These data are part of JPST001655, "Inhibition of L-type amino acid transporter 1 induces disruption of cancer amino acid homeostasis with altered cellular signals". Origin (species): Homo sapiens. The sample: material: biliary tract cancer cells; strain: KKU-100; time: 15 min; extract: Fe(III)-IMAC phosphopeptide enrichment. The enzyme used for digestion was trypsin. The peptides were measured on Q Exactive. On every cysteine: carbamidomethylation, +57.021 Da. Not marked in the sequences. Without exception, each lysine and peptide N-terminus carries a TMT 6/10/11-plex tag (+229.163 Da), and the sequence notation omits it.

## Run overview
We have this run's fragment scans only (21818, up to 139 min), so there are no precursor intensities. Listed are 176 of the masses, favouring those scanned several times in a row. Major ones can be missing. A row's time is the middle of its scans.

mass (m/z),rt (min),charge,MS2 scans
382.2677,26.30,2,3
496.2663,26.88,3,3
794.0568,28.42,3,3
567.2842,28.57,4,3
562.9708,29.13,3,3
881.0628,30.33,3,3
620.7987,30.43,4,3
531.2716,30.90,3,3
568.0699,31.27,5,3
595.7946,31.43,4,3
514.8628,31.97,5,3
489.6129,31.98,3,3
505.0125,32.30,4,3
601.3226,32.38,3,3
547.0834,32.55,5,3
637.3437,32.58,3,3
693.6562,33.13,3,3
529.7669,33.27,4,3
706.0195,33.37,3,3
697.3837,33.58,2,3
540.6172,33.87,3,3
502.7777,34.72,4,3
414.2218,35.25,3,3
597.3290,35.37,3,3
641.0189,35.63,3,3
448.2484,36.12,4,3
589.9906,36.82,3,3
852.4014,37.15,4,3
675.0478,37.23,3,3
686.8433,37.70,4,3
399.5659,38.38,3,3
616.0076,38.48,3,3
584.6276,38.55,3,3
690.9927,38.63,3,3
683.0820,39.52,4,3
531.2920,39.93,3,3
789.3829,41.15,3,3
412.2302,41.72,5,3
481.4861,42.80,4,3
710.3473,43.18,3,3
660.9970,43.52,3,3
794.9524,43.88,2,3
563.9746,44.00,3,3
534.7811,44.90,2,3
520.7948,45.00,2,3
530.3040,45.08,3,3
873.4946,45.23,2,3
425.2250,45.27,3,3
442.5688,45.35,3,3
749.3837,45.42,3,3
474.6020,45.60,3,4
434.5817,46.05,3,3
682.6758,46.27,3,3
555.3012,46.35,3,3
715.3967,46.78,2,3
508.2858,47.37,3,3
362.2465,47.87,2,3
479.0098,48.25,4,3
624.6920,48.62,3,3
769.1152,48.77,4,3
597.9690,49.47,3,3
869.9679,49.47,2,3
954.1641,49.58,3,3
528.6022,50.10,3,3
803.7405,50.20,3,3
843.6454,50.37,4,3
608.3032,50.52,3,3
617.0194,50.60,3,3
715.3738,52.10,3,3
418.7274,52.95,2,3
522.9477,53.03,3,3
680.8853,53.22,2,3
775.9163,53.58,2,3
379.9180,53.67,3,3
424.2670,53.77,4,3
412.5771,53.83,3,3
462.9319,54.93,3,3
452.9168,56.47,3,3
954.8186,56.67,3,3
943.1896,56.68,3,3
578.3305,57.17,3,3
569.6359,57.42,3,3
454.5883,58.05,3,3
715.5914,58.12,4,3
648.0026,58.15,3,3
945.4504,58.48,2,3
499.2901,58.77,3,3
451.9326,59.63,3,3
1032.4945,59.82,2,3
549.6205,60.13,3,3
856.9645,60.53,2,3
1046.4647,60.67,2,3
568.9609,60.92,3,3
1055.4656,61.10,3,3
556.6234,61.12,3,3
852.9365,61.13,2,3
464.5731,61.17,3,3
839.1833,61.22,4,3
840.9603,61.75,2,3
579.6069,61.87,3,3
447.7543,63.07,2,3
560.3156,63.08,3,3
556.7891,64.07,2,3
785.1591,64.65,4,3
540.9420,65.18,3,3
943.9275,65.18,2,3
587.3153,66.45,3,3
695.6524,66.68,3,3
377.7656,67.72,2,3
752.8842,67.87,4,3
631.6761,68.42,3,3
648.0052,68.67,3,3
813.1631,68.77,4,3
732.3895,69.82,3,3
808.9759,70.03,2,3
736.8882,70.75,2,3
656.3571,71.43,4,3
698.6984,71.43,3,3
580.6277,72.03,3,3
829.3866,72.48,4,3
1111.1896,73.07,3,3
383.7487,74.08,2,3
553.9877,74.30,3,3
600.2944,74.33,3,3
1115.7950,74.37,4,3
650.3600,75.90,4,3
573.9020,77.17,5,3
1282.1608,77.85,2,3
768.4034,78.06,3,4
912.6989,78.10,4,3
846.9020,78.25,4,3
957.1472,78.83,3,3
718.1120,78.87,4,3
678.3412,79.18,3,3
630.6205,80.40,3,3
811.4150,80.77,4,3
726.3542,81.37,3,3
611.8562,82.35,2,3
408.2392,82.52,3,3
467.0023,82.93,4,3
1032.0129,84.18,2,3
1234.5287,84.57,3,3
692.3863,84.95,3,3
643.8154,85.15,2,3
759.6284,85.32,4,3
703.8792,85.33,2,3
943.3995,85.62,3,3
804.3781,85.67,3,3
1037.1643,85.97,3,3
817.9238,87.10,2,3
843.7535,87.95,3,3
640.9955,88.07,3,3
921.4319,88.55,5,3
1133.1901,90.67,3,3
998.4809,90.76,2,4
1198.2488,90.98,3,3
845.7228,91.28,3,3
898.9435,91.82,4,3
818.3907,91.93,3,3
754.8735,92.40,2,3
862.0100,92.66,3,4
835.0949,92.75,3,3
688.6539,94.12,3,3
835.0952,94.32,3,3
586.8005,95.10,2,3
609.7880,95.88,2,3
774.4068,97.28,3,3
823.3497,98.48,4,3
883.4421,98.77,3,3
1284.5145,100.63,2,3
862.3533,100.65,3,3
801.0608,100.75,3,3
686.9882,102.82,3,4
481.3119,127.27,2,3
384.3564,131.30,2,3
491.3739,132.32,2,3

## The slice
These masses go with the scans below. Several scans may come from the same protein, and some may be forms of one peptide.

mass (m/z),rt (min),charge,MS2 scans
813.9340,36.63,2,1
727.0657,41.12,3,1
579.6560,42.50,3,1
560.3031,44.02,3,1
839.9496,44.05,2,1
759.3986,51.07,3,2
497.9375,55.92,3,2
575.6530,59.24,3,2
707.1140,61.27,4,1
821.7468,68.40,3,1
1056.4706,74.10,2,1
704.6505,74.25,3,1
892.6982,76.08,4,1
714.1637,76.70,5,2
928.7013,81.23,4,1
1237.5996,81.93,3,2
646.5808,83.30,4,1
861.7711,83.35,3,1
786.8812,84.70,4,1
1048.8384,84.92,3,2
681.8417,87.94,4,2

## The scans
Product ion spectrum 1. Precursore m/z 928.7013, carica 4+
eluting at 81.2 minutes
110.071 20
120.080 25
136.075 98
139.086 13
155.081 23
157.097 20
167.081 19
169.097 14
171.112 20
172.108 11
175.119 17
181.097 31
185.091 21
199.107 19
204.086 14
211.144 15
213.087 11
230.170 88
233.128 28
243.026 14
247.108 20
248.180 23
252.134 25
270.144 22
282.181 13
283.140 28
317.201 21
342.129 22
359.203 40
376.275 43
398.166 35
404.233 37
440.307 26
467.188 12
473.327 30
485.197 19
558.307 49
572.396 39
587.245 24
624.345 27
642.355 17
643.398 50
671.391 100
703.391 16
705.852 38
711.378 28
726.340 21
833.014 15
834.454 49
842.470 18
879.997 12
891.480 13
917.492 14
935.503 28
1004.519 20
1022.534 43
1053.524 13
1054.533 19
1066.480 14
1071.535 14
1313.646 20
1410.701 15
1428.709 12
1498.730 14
What each peak is: 671.391 b5, 136.075 imm Y, 230.170 tag ion, 643.398 a5, 558.307 b4, 834.454 b6, 1022.534 b8, 359.203 y3, 705.852 y14-H3PO4(2+), 404.233 b2, 398.166 internal-PGQD, 181.097 internal-PT-H2O, 711.378 y7-H3PO4, 283.140 internal-PGQ, 935.503 b7, 624.345 y6-H2O, 252.134 internal-PTA-H2O, 587.245 internal-PPYGGD, 155.081 internal-PG, 270.144 internal-PTA, 317.201 b1, 185.091 internal-SP, 1313.646 y13-H3PO4, 171.112 internal-GL, 157.097 internal-SP-CO, 1004.519 b8-H2O, 1054.533 y11-H3PO4 M+1, 167.081 internal-SP-H2O, 199.107 internal-PT, 485.197 internal-PGQDS, 175.119 y1, 642.355 y6, 1410.701 y14-H3PO4, 917.492 b7-H2O, 1053.524 y11-H3PO4
Candidate peptides:
1. SSPGLYTSPGQDSLQPTAVSPPYGGDIS[Phospho]PVSPSR as its M+1 isotope	likely
2. SSPGLYTSPGQDSLQPTAVSPPYGGDISPVS[Phospho]PSR as its M+1 isotope	long shot
Source protein: Synaptopodin (SYNPO, Q8N3V7)

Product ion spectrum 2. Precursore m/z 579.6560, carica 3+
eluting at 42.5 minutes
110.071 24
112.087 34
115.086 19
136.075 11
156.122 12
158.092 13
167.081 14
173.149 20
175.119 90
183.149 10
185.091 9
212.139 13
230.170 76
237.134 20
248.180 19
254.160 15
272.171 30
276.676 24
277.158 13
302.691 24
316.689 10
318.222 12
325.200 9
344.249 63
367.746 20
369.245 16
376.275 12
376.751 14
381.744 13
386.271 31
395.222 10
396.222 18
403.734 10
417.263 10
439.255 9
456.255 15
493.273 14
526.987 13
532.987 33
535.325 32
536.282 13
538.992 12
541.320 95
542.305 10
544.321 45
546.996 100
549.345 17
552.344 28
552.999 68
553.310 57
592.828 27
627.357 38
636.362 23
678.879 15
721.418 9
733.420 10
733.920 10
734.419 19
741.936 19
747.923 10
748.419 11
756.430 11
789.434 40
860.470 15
What each peak is: 546.996 precursor-H3PO4(3+), 175.119 y1, 230.170 tag ion, 553.310 y5, 544.321 y10(2+), 789.434 y7-NH3, 627.357 y12-H3PO4(2+), 112.087 imm R-NH3, 386.271 b1, 552.344 b3-H3PO4, 592.828 b8(2+), 276.676 b3-H3PO4(2+), 254.160 internal-PR, 456.255 y4, 167.081 internal-PS-H2O, 158.092 y1-NH3, 277.158 y5(2+), 536.282 y5-NH3, 381.744 b5-H3PO4(2+), 417.263 b6-H3PO4(2+), 395.222 y7-NH3(2+), 403.734 y7(2+), 439.255 y8(2+), 325.200 b4-H3PO4(2+), 185.091 internal-PS
Candidate peptides:
1. RPS[Phospho]PLAPRPPPSR	near certain
Source protein: Histone-lysine N-methyltransferase 2B (KMT2B, Q9UMN6)

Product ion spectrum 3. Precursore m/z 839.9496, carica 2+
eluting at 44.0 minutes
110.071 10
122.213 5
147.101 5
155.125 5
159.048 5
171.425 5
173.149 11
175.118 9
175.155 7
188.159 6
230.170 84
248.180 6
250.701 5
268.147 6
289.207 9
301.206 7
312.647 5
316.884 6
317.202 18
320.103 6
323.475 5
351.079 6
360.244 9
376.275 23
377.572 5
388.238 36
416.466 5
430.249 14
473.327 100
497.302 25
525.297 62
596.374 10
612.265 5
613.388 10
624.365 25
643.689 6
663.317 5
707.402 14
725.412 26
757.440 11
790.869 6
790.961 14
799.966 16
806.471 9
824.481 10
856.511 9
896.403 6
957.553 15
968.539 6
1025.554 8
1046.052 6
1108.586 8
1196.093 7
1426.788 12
What each peak is: 473.327 y2, 230.170 tag ion, 525.297 b3, 388.238 b2, 725.412 b5, 624.365 b4, 497.302 a3, 376.275 y1, 317.202 b1, 957.553 y8-H3PO4, 790.961 precursor-H3PO4(2+), 707.402 b5-H2O, 757.440 y6-H3PO4, 613.388 y4-H3PO4, 110.071 imm H, 824.481 b6, 596.374 a4, 289.207 a1, 360.244 a2, 806.471 b6-H2O, 856.511 y7-H3PO4, 1108.586 b10-H3PO4, 1025.554 b9, 968.539 b8
Candidate peptides:
1. SAHVTVSGGT[Phospho]PK	near certain
Source protein: Nucleolar and spindle-associated protein 1 (NUSAP1, Q9BXS6)

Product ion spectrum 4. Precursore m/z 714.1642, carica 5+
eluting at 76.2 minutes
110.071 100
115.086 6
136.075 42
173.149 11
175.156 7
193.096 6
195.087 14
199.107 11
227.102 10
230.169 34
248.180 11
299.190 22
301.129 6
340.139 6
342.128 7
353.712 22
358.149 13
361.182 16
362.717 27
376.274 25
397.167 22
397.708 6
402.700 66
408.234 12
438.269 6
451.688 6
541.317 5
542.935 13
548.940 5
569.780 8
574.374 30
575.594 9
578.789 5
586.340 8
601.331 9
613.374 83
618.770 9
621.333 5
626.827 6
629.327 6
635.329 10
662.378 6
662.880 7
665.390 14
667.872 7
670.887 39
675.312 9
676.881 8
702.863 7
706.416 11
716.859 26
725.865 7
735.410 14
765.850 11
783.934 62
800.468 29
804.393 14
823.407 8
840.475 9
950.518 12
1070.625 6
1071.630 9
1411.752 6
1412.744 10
What each peak is: 110.071 imm H, 613.374 y9(2+), 402.700 b5-H3PO4(2+), 783.934 y12(2+), 136.075 imm Y, 670.887 y10(2+), 230.169 tag ion, 574.374 y3, 800.468 y5, 716.859 b11-H3PO4(2+), 376.274 y1, 397.167 b1, 361.182 b4(2+), 195.087 internal-HG, 735.410 y11(2+), 804.393 b5-H3PO4, 358.149 internal-YHG, 950.518 y15(2+), 199.107 internal-PT, 765.850 b11(2+), 635.329 b10-H3PO4(2+), 227.102 internal-PE, 618.770 b9-H2O(2+), 575.594 b13(3+), 840.475 y13(2+), 675.312 b10-H2O(2+), 662.880 y10-NH3(2+) M+1, 342.128 internal-PEN[Deamidated], 451.688 b5(2+), 301.129 internal-YH, 629.327 internal-PPASLY, 662.378 y10-NH3(2+), 578.789 b9-H3PO4(2+)
Candidate peptides:
1. S[Phospho]PART[Phospho]PPASLYHGYLPEN[Deamidated]GVLRPEPTK	very likely
Source protein: Synaptopodin (SYNPO, Q8N3V7)

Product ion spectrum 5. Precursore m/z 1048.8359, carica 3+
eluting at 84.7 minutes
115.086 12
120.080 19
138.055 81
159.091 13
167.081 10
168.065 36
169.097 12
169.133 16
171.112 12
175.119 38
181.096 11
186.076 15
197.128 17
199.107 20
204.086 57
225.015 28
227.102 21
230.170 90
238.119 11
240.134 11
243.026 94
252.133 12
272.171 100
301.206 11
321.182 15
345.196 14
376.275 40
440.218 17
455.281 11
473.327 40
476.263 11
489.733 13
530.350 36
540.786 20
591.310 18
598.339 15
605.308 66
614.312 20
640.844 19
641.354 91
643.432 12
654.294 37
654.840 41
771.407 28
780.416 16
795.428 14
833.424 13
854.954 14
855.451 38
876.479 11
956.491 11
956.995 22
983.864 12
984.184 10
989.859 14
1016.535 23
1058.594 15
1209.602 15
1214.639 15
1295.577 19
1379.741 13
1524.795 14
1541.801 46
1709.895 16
What each peak is: 272.171 y2, 641.354 b4-H3PO4, 230.170 tag ion, 605.308 b10-H3PO4(2+), 1541.801 y11-H3PO4, 654.840 b11-H3PO4(2+), 175.119 y1, 654.294 b10(2+), 771.407 y11-H3PO4(2+), 614.312 y8(2+), 540.786 b9-H3PO4(2+), 1058.594 y7-H3PO4, 1209.602 b10-H3PO4, 321.182 b4-H3PO4(2+), 345.196 b1, 159.091 imm W, 489.733 b7(2+), 476.263 b8-H3PO4(2+), 240.134 internal-PAA
Candidate peptides:
1. DRAS[Phospho]PAAAEEVVPEWASCLKS[Phospho]PR	very likely
Source protein: Synaptopodin (SYNPO, Q8N3V7)

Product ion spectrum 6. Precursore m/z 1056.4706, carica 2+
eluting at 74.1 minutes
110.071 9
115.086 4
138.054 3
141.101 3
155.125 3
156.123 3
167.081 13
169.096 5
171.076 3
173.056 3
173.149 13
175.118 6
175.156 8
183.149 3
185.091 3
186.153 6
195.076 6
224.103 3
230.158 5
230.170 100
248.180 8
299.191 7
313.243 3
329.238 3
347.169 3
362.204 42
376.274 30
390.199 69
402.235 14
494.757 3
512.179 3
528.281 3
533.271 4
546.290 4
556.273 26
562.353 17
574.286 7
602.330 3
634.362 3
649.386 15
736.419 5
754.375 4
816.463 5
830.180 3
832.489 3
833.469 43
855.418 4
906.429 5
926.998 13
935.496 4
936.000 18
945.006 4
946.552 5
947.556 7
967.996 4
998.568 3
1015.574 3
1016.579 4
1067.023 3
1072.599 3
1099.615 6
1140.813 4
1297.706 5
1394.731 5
What each peak is: 230.170 tag ion, 390.199 b1, 833.469 y5, 362.204 a1, 376.274 y1, 556.273 b3-H2O, 562.353 y2, 649.386 y3, 167.081 internal-PS-H2O, 574.286 b3, 736.419 y4, 946.552 y6, 754.375 b5-H3PO4, 1016.579 y7-H3PO4 M+1, 546.290 a3, 1015.574 y7-H3PO4, 185.091 internal-PS
Candidate peptides:
1. CPSPT[Phospho]M[Oxidation]S[Phospho]LPSSWK	toss-up
2. CPS[Phospho]PTM[Oxidation]S[Phospho]LPSSWK	long shot
Source protein: Synaptopodin (SYNPO, Q8N3V7)

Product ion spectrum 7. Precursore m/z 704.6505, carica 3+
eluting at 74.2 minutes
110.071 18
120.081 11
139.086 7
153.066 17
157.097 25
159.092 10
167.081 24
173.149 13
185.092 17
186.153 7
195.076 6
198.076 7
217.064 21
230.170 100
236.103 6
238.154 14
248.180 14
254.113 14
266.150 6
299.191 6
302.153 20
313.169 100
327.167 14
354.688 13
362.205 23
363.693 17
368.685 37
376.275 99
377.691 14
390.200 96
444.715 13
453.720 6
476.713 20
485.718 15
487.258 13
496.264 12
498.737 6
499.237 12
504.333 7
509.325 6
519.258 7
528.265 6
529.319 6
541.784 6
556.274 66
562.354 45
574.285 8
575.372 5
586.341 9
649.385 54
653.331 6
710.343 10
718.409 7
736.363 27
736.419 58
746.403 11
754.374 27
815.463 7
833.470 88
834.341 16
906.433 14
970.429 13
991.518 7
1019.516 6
What each peak is: 230.170 tag ion, 376.275 y1, 390.200 b1, 833.470 y5, 556.274 b3-H3PO4, 736.419 y4, 649.385 y3, 562.354 y2, 754.374 b5-H3PO4, 157.097 internal-PS-CO, 167.081 internal-PS-H2O, 362.205 a1, 185.092 internal-PS, 834.341 b5-H2O, 159.092 imm W, 718.409 y4-H2O, 815.463 y5-H2O, 653.331 b4-H3PO4
Candidate peptides:
1. CPS[Phospho]PTM[Oxidation]S[Phospho]LPSSWK	very likely
Source protein: Synaptopodin (SYNPO, Q8N3V7)

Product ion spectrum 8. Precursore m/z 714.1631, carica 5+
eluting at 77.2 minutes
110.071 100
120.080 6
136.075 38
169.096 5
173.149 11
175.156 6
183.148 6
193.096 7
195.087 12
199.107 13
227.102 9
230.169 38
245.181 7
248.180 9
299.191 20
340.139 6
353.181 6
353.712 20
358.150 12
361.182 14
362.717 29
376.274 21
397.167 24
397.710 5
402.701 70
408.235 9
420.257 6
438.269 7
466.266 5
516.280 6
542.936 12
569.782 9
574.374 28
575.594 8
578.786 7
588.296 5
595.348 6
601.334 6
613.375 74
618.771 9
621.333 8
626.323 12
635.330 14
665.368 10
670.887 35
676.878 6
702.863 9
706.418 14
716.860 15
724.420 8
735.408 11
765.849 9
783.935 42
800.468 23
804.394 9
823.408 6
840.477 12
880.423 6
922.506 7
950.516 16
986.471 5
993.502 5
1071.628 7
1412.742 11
Same precursor as scan 4. Shared peaks include that scan's y3, y5, y9(2+), y10(2+), y11(2+), y12(2+), y13(2+) and y15(2+).
What each peak is: 110.071 imm H, 613.375 y9(2+), 402.701 b5-H3PO4(2+), 783.935 y12(2+), 230.169 tag ion, 136.075 imm Y, 670.887 y10(2+), 574.374 y3, 397.167 b1, 800.468 y5, 376.274 y1, 950.516 y15(2+), 716.860 b11-H3PO4(2+), 635.330 b10-H3PO4(2+), 361.182 b4(2+), 199.107 internal-PT, 195.087 internal-HG, 358.150 internal-YHG, 840.477 y13(2+), 735.408 y11(2+), 765.849 b11(2+), 227.102 internal-PE, 804.394 b5-H3PO4, 618.771 b9-H2O(2+), 575.594 b13(3+), 578.786 b9-H3PO4(2+), 353.181 internal-PPAS, 466.266 internal-PPASL, 169.096 internal-PA
Candidate peptides:
1. S[Phospho]PART[Phospho]PPASLYHGYLPEN[Deamidated]GVLRPEPTK	very likely
Source protein: Synaptopodin (SYNPO, Q8N3V7)

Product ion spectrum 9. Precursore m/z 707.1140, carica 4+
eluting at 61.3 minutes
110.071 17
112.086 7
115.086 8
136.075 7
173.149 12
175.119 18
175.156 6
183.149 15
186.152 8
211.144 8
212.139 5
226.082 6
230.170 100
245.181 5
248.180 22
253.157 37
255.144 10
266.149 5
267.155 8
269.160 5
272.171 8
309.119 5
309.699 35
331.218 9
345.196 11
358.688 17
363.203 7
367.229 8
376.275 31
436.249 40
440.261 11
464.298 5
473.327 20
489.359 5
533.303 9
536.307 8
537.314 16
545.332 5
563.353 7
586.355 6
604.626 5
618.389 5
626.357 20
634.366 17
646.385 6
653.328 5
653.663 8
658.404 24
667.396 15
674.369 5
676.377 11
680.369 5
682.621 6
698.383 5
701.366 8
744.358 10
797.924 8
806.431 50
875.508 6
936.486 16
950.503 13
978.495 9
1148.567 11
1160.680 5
What each peak is: 230.170 tag ion, 806.431 y16(2+), 436.249 b2-H3PO4, 175.119 y1, 110.071 imm H, 634.366 y6, 936.486 y10, 537.314 y5, 440.261 y4, 1148.567 y12, 676.377 internal-PPLRPD, 744.358 b4, 255.144 y2-NH3, 533.303 b3-H3PO4, 367.229 b1, 272.171 y2, 267.155 b3-H3PO4(2+), 797.924 y16-NH3(2+), 112.086 imm R-NH3, 363.203 internal-APPP, 646.385 b4-H3PO4, 682.621 precursor-H3PO4(4+), 269.160 y5(2+), 464.298 internal-PPLR, 266.149 internal-APP
Candidate peptides:
1. HS[Phospho]PIQNLDPPLRPDSGSAPPPAPR	near certain
Source protein: Histone-lysine N-methyltransferase 2B (KMT2B, Q9UMN6)

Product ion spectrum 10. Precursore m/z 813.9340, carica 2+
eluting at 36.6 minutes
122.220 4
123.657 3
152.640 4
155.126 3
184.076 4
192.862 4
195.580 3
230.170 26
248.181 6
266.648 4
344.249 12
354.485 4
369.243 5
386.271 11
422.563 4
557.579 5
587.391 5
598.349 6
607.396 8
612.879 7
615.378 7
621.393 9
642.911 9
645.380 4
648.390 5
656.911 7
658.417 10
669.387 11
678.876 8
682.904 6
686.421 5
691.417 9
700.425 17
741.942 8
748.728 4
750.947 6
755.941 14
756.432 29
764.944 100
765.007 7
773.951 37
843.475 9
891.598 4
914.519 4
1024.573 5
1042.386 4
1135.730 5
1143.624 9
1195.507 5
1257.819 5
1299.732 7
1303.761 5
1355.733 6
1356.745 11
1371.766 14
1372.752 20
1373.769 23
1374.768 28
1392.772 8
What each peak is: 764.944 precursor-H3PO4(2+), 230.170 tag ion, 386.271 b1, 669.387 b4-NH3, 658.417 a4, 843.475 y6-H3PO4, 691.417 b9-H3PO4(2+), 621.393 b7(2+), 1143.624 y9-H3PO4, 656.911 b8(2+), 612.879 b7-NH3(2+), 615.378 b3, 598.349 b3-NH3, 686.421 b4, 648.390 b8-NH3(2+), 587.391 a3, 645.380 y4-H3PO4, 914.519 y7-H3PO4
Candidate peptides:
1. RTQAPTKAS[Phospho]E	near certain
Source protein: Large ribosomal subunit protein eL29 (RPL29, P47914)

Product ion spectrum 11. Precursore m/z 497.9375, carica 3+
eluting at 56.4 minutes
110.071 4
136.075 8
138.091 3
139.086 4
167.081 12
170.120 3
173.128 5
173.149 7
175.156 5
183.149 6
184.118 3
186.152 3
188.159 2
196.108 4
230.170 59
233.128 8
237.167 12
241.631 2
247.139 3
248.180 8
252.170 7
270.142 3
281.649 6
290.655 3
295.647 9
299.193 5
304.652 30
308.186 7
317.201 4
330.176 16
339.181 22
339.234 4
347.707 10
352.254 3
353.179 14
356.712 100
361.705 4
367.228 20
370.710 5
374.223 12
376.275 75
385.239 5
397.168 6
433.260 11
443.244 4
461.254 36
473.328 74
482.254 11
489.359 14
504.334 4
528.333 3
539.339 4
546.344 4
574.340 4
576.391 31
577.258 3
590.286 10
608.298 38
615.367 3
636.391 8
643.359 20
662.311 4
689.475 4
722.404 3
What each peak is: 376.275 y1, 230.170 tag ion, 367.228 y4(2+), 136.075 imm Y, 636.391 y3, 397.168 b1, 539.339 y2, 662.311 b4
Candidate peptides:
1. S[Phospho]PPAPPPYK	near certain
Source protein: Histone-lysine N-methyltransferase 2B (KMT2B, Q9UMN6)

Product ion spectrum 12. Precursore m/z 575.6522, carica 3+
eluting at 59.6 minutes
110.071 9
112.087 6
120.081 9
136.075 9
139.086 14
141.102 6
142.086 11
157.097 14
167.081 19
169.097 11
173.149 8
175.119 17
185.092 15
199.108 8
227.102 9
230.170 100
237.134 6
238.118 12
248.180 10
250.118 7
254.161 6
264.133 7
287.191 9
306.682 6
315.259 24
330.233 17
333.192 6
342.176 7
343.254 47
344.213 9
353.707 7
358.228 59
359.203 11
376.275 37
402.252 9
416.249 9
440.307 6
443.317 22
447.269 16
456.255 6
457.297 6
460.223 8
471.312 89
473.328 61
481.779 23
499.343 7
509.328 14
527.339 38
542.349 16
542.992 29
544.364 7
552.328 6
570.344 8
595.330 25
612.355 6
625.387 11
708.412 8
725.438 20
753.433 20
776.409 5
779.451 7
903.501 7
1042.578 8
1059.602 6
What each peak is: 230.170 tag ion, 471.312 b3, 358.228 b2, 542.992 precursor-H3PO4(3+), 595.330 y5-NH3, 481.779 y9-H3PO4(2+), 443.317 a3, 725.438 y6, 175.119 y1, 330.233 a2, 447.269 y8(2+), 359.203 y3, 287.191 b1, 708.412 y6-NH3, 779.451 y7-NH3, 342.176 y3-NH3, 112.087 imm R-NH3, 306.682 y5(2+), 1059.602 y10-H3PO4, 612.355 y5
Candidate peptides:
1. GALPPS[Phospho]PALPRPSR	near certain
Source protein: Synaptopodin (SYNPO, Q8N3V7)

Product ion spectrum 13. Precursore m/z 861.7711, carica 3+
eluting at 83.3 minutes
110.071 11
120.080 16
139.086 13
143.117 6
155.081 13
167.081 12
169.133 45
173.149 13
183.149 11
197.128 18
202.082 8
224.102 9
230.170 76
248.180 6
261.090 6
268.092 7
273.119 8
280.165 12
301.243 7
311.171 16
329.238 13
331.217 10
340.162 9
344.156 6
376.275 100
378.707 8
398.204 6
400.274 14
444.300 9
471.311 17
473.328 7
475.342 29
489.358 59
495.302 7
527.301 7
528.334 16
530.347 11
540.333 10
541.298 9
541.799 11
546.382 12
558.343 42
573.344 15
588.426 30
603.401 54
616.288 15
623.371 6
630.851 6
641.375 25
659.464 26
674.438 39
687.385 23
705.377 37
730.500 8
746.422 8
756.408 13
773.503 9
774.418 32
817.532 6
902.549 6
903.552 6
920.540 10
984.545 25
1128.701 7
What each peak is: 376.275 y1, 230.170 tag ion, 603.401 y4, 558.343 b4, 674.438 y5, 705.377 b5, 475.342 y2, 641.375 b5-CH4SO, 471.311 b3, 400.274 b2, 329.238 b1, 546.382 y3, 530.347 a4, 540.333 b4-H2O, 773.503 y6, 340.162 internal-PGGQ, 301.243 a1, 903.552 y7 M+1, 902.549 y7
Candidate peptides:
1. VAASM[Oxidation]PLS[Phospho]PGGQMEEVAGAVK	near certain
Source protein: Histone-lysine N-methyltransferase 2B (KMT2B, Q9UMN6)

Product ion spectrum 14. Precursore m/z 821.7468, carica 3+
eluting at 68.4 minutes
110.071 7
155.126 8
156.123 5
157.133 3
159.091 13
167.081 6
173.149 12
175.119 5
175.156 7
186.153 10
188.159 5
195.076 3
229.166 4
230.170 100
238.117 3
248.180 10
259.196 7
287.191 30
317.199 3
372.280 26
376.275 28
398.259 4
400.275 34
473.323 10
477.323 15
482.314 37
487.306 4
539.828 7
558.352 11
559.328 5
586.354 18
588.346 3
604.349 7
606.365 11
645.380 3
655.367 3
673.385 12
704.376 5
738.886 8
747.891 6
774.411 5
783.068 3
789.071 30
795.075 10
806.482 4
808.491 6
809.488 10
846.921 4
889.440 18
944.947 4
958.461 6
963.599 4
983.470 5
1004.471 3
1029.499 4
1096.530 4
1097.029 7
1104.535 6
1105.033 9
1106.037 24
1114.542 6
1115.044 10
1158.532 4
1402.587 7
What each peak is: 230.170 tag ion, 482.314 y4(2+), 400.275 b2, 287.191 b1, 376.275 y1, 372.280 a2, 586.354 b3, 477.323 y2, 159.091 imm W, 673.385 b4, 606.365 y3, 539.828 y5(2+), 604.349 y6(2+), 259.196 a1
Candidate peptides:
1. GLWSTDS[Phospho]AEEDKETK	likely
2. GLWST[Phospho]DSAEEDKETK	long shot
Source protein: M-phase phosphoprotein 8 (MPHOSPH8, Q99549)

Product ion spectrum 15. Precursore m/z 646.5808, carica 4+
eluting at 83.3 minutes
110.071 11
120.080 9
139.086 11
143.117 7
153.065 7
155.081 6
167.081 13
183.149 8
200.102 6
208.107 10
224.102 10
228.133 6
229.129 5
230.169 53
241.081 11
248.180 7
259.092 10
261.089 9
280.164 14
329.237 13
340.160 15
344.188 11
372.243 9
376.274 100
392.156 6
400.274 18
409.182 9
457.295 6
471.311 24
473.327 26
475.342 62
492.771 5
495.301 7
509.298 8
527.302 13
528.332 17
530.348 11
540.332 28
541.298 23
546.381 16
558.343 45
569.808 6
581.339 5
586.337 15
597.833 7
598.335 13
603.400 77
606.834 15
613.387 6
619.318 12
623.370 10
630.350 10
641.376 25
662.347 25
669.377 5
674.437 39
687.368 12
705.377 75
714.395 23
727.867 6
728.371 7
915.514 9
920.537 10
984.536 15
The same neutral mass as scan 13, in a different charge state and at about the same time. The peaks in common include that scan's b3, b4, b5, y1, y2, y3, y4 and y5.
What each peak is: 376.274 y1, 603.400 y4, 705.377 b5, 475.342 y2, 230.169 tag ion, 558.343 b4, 674.437 y5, 540.332 b4-H2O, 641.376 b5-CH4SO, 471.311 b3, 400.274 b2, 546.381 y3, 984.536 b8-H3PO4, 340.160 internal-PGGQ, 329.237 b1, 687.368 b5-H2O, 530.348 a4, 241.081 internal-EE-H2O, 259.092 internal-EE, 261.089 internal-ME, 915.514 b7, 200.102 internal-AGA, 155.081 internal-PG, 228.133 internal-VAG
Candidate peptides:
1. VAASM[Oxidation]PLS[Phospho]PGGQMEEVAGAVK	near certain
Source protein: Histone-lysine N-methyltransferase 2B (KMT2B, Q9UMN6)

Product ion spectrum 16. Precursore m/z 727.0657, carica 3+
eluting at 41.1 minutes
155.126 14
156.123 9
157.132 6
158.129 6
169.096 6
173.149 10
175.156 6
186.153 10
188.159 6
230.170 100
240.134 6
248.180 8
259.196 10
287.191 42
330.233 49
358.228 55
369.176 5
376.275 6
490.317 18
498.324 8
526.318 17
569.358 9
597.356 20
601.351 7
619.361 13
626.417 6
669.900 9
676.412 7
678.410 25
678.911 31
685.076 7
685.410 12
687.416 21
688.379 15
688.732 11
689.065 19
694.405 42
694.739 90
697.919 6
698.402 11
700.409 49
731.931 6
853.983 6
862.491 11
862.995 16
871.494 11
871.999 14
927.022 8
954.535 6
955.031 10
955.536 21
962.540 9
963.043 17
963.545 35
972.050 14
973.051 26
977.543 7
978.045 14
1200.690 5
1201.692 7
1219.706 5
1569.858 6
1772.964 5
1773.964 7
What each peak is: 230.170 tag ion, 694.739 precursor-H3PO4(3+) M+1, 358.228 b2, 330.233 a2, 694.405 precursor-H3PO4(3+), 287.191 b1, 678.911 y9-H3PO4(2+) M+1, 678.410 y9-H3PO4(2+), 597.356 b5, 490.317 y3, 526.318 b4, 862.995 y13-H3PO4(2+) M+1, 688.379 y5-H3PO4, 619.361 y4, 862.491 y13-H3PO4(2+), 259.196 a1, 569.358 a5, 498.324 a4, 601.351 y4-H2O, 240.134 internal-APA, 376.275 y1, 731.931 b11-H3PO4(2+), 369.176 internal-PAAE, 1219.706 b9-H2O
Candidate peptides:
1. GAPAAEPGKRS[Phospho]EGGK	near certain
Source protein: Inhibitor of nuclear factor kappa-B kinase-interacting protein (IKBIP, Q70UQ0)

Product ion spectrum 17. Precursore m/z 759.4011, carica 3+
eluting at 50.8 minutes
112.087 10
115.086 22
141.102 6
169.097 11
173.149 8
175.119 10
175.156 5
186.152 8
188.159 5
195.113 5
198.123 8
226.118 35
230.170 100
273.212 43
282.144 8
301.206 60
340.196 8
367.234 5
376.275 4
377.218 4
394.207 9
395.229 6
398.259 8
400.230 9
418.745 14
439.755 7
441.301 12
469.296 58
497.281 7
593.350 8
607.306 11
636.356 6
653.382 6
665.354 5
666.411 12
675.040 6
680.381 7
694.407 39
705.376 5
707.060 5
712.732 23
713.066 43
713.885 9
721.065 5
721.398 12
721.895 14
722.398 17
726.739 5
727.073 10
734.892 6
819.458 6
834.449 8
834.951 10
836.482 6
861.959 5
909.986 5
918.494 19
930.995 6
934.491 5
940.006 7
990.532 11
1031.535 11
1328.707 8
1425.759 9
What each peak is: 230.170 tag ion, 301.206 b1, 469.296 b3, 273.212 a1, 694.407 b5, 722.398 y6-H3PO4, 666.411 a5, 441.301 a3, 607.306 internal-PPSLPD, 112.087 imm R-NH3, 727.073 precursor-H3PO4(3+) M+1, 175.119 y1, 400.230 y3, 394.207 internal-PAPQ, 282.144 internal-PPS, 398.259 b2, 439.755 y7-H3PO4(2+), 653.382 y5, 395.229 internal-PPSL, 636.356 y5-NH3, 726.739 precursor-H3PO4(3+)
Candidate peptides:
1. APAPQPPSLPDRS[Phospho]PRPQR	near certain
Source protein: Synaptopodin (SYNPO, Q8N3V7)

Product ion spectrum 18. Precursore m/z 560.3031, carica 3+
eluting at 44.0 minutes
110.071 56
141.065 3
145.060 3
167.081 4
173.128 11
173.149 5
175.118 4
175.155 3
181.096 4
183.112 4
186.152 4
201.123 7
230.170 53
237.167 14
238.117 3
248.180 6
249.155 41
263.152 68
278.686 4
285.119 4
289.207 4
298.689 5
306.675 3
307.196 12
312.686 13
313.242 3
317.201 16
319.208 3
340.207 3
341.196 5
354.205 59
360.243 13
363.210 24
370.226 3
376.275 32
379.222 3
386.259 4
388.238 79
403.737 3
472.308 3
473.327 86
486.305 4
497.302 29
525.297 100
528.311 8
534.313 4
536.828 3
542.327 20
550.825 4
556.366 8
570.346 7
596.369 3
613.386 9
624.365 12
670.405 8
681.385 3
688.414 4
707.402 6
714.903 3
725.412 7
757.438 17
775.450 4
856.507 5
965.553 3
The same neutral mass as scan 3, in a different charge state and at about the same time. The peaks in common include scan 3's b1, b2, b3, b4, b5, y1 and y2.
What each peak is: 525.297 b3, 473.327 y2, 388.238 b2, 263.152 b3(2+), 354.205 b5-H2O(2+), 110.071 imm H, 230.170 tag ion, 376.275 y1, 497.302 a3, 363.210 b5(2+), 757.438 y6-H3PO4, 317.201 b1, 237.167 y2(2+), 360.243 a2, 312.686 b4(2+), 624.365 b4, 307.196 y4-H3PO4(2+), 173.128 internal-VT-CO, 613.386 y4-H3PO4, 670.405 y5-H3PO4, 556.366 y3-H3PO4, 201.123 internal-VT, 725.412 b5, 707.402 b5-H2O, 856.507 y7-H3PO4, 289.207 a1, 183.112 internal-VT-H2O, 278.686 y3-H3PO4(2+), 370.226 b2-H2O, 596.369 a4, 145.060 internal-SG, 379.222 y6-H3PO4(2+), 403.737 b6-H2O(2+)
Candidate peptides:
1. SAHVTVSGGT[Phospho]PK	near certain
Source protein: Nucleolar and spindle-associated protein 1 (NUSAP1, Q9BXS6)

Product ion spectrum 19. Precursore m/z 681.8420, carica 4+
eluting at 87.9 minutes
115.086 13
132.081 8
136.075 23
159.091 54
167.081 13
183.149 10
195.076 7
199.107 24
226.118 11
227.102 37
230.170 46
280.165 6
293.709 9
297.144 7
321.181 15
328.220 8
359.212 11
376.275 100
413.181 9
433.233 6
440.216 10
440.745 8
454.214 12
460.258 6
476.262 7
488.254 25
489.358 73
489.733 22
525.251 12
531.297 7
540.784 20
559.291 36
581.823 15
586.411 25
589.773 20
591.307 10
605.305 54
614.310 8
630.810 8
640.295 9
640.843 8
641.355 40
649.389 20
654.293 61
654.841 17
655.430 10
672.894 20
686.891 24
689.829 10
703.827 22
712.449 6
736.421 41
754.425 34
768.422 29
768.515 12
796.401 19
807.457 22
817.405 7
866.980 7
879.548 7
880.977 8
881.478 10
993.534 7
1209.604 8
What each peak is: 376.275 y1, 489.358 y2, 654.293 b10(2+), 159.091 imm W, 605.305 b10-H3PO4(2+), 230.170 tag ion, 736.421 y4, 641.355 b4-H3PO4, 227.102 internal-PE, 199.107 internal-PE-CO, 489.733 b7(2+), 807.457 y5, 703.827 b11(2+), 649.389 y3, 589.773 b9(2+), 540.784 b9-H3PO4(2+), 654.841 b11-H3PO4(2+), 321.181 b4-H3PO4(2+), 454.214 b6(2+), 525.251 b8(2+), 440.216 internal-PAAAE, 413.181 internal-PEW, 440.745 b7-H3PO4(2+), 1209.604 b10-H3PO4, 993.534 y6, 476.262 b8-H3PO4(2+)
Candidate peptides:
1. DRAS[Phospho]PAAAEEVVPEWASCLK	near certain
Source protein: Synaptopodin (SYNPO, Q8N3V7)

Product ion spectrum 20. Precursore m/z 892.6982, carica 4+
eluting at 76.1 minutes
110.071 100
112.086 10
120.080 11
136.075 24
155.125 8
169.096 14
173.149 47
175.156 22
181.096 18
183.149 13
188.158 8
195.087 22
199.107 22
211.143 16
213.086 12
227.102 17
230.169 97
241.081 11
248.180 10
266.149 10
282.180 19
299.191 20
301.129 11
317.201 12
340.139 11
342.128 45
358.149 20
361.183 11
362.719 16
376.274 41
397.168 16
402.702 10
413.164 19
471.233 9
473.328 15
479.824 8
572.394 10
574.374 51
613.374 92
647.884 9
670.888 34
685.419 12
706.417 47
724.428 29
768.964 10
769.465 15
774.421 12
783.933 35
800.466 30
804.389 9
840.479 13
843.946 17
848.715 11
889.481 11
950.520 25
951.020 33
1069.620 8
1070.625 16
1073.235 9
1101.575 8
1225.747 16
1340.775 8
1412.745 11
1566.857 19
What each peak is: 110.071 imm H, 230.169 tag ion, 613.374 y9(2+), 574.374 y3, 342.128 internal-PEN[Deamidated], 376.274 y1, 783.933 y12(2+), 670.888 y10(2+), 951.020 y15(2+) M+1, 800.466 y5, 724.428 b5-H2O, 950.520 y15(2+), 136.075 imm Y, 199.107 internal-TP, 195.087 internal-HG, 358.149 internal-HGY, 1566.857 y12, 181.096 internal-TP-H2O, 227.102 internal-PE, 362.719 b5-H2O(2+), 1225.747 y9, 211.143 internal-LP, 169.096 internal-PA, 183.149 internal-LP-CO, 840.479 y13(2+), 317.201 b1, 266.149 internal-PPA, 112.086 imm R-NH3, 471.233 internal-HGYL, 1340.775 y10
Candidate peptides:
1. SPARTPPAS[Phospho]LY[Phospho]HGYLPEN[Deamidated]GVLRPEPTK as its M+1 isotope	likely
Source protein: Synaptopodin (SYNPO, Q8N3V7), if the peptide is right

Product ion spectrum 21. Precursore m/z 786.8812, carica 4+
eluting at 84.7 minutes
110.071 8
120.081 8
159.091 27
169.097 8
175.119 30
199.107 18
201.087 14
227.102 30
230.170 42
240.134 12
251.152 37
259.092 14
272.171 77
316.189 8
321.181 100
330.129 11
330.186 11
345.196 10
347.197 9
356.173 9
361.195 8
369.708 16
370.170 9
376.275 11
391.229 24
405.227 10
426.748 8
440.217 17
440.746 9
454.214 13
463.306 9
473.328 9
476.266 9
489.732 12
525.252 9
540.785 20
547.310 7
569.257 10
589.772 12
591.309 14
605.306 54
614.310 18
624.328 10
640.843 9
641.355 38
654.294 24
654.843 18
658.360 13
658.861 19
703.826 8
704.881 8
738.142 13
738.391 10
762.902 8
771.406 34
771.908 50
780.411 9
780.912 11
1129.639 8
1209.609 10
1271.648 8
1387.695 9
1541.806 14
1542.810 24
Same neutral mass as scan 5, at another charge and at about the same time. The peaks in common include that scan's b1, b7(2+), b10(2+), y1, y2 and y8(2+).
What each peak is: 321.181 b4-H3PO4(2+), 272.171 y2, 605.306 b10-H3PO4(2+), 771.908 y11-H3PO4(2+) M+1, 230.170 tag ion, 641.355 b4-H3PO4, 251.152 b2(2+), 771.406 y11-H3PO4(2+), 175.119 y1, 227.102 internal-PE, 159.091 imm W, 1542.810 y11-H3PO4 M+1, 654.294 b10(2+), 540.785 b9-H3PO4(2+), 658.861 y9-H3PO4(2+) M+1, 654.843 b11-H3PO4(2+), 614.310 y8(2+), 199.107 internal-PE-CO, 440.217 internal-PAAAE, 369.708 b5-H3PO4(2+), 201.087 internal-AE, 1541.806 y11-H3PO4, 259.092 internal-EE, 454.214 b6(2+), 658.360 y9-H3PO4(2+), 489.732 b7(2+), 240.134 internal-PAA, 589.772 b9(2+), 330.129 internal-AEE, 569.257 internal-PAAAEE, 1209.609 b10-H3PO4, 405.227 b6-H3PO4(2+), 345.196 b1, 525.252 b8(2+), 476.266 b8-H3PO4(2+), 370.170 b4(2+), 440.746 b7-H3PO4(2+), 703.826 b11(2+), 1129.639 y8-H3PO4, 169.097 internal-PA
Candidate peptides:
1. DRAS[Phospho]PAAAEEVVPEWASCLKS[Phospho]PR	very likely
2. DRAS[Phospho]PAAAEEVVPEWAS[Phospho]CLKSPR	long shot
Source protein: Synaptopodin (SYNPO, Q8N3V7)

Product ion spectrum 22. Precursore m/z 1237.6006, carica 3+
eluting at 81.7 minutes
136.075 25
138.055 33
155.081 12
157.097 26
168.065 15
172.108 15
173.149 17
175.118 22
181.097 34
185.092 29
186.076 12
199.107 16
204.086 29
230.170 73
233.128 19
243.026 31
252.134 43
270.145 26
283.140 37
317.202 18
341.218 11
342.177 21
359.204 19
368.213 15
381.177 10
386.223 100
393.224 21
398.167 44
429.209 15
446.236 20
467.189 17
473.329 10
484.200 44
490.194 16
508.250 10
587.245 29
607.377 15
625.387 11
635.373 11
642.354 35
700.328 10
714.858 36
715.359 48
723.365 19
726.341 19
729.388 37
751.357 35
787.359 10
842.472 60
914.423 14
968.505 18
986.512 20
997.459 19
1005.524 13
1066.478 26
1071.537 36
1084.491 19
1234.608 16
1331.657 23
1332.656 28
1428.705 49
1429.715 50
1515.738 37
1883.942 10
What each peak is: 386.223 b2-H3PO4, 230.170 tag ion, 842.472 y8, 1429.715 y14 M+1, 1428.705 y14, 715.359 y14(2+) M+1, 398.167 internal-PGQD, 484.200 b2, 252.134 internal-PTA-H2O, 283.140 internal-PGQ, 729.388 y7, 1515.738 y15, 714.858 y14(2+), 1071.537 y11, 751.357 b5, 642.354 y6, 181.097 internal-PT-H2O, 185.092 internal-SP, 587.245 internal-PPYGGD, 1332.656 y13 M+1, 270.145 internal-PTA, 157.097 internal-SP-CO, 136.075 imm Y, 1331.657 y13, 175.118 y1, 342.177 y3-NH3, 446.236 y4, 997.459 b7-H2O, 723.365 a5, 1084.491 b8-H2O, 359.204 y3, 317.202 b1, 1234.608 y12, 199.107 internal-PT, 490.194 internal-PYGGD, 429.209 y4-NH3, 914.423 b6, 155.081 internal-PG, 1883.942 y19
Candidate peptides:
1. SS[Phospho]PGLYTSPGQDSLQPTAVSPPYGGDISPVSPSR	very likely
Source protein: Synaptopodin (SYNPO, Q8N3V7)

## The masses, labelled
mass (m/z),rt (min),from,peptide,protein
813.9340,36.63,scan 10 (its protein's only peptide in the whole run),RTQAPTKAS[Phospho]E,RPL29 (rests on one peptide)
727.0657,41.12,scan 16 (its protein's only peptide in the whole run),GAPAAEPGKRS[Phospho]EGGK,IKBIP (rests on one peptide)
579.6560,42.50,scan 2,RPS[Phospho]PLAPRPPPSR,KMT2B
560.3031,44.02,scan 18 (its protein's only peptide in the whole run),SAHVTVSGGT[Phospho]PK,NUSAP1 (rests on one peptide)
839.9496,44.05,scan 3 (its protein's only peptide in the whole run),SAHVTVSGGT[Phospho]PK,NUSAP1 (rests on one peptide)
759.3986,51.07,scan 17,APAPQPPSLPDRS[Phospho]PRPQR,SYNPO
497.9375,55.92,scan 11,S[Phospho]PPAPPPYK,KMT2B
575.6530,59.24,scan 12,GALPPS[Phospho]PALPRPSR,SYNPO
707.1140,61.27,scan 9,HS[Phospho]PIQNLDPPLRPDSGSAPPPAPR,KMT2B
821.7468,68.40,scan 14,GLWSTDS[Phospho]AEEDKETK (site uncertain),MPHOSPH8
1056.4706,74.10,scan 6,CPSPT[Phospho]M[Oxidation]S[Phospho]LPSSWK (site uncertain),SYNPO
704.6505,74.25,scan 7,CPS[Phospho]PTM[Oxidation]S[Phospho]LPSSWK,SYNPO
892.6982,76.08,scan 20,SPARTPPAS[Phospho]LY[Phospho]HGYLPEN[Deamidated]GVLRPEPTK as its M+1 isotope (uncertain),"SYNPO, if the peptide is right"
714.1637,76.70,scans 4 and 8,S[Phospho]PART[Phospho]PPASLYHGYLPEN[Deamidated]GVLRPEPTK,SYNPO
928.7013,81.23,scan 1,SSPGLYTSPGQDSLQPTAVSPPYGGDIS[Phospho]PVSPSR as its M+1 isotope (site uncertain),SYNPO
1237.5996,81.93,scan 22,SS[Phospho]PGLYTSPGQDSLQPTAVSPPYGGDISPVSPSR,SYNPO
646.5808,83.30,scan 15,VAASM[Oxidation]PLS[Phospho]PGGQMEEVAGAVK,KMT2B
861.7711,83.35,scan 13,VAASM[Oxidation]PLS[Phospho]PGGQMEEVAGAVK,KMT2B
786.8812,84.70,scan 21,DRAS[Phospho]PAAAEEVVPEWASCLKS[Phospho]PR (site uncertain),SYNPO
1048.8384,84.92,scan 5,DRAS[Phospho]PAAAEEVVPEWASCLKS[Phospho]PR,SYNPO
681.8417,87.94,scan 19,DRAS[Phospho]PAAAEEVVPEWASCLK,SYNPO

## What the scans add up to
- Scans 1, 4, 5, 6, 7, 8, 12, 17, 19, 21 and 22: 7 peptides of Synaptopodin (SYNPO, Q8N3V7). These scans cover residues 513-530, 682-704, 752-764, 779-805 and 849-896 of its 929 residues. Scan 20 may belong here too.
- Scans 2, 9, 11, 13 and 15: 4 peptides of Histone-lysine N-methyltransferase 2B (KMT2B, Q9UMN6). These scans cover residues 814-834, 1835-1858, 1915-1927 and 2288-2296 of its 2715 residues.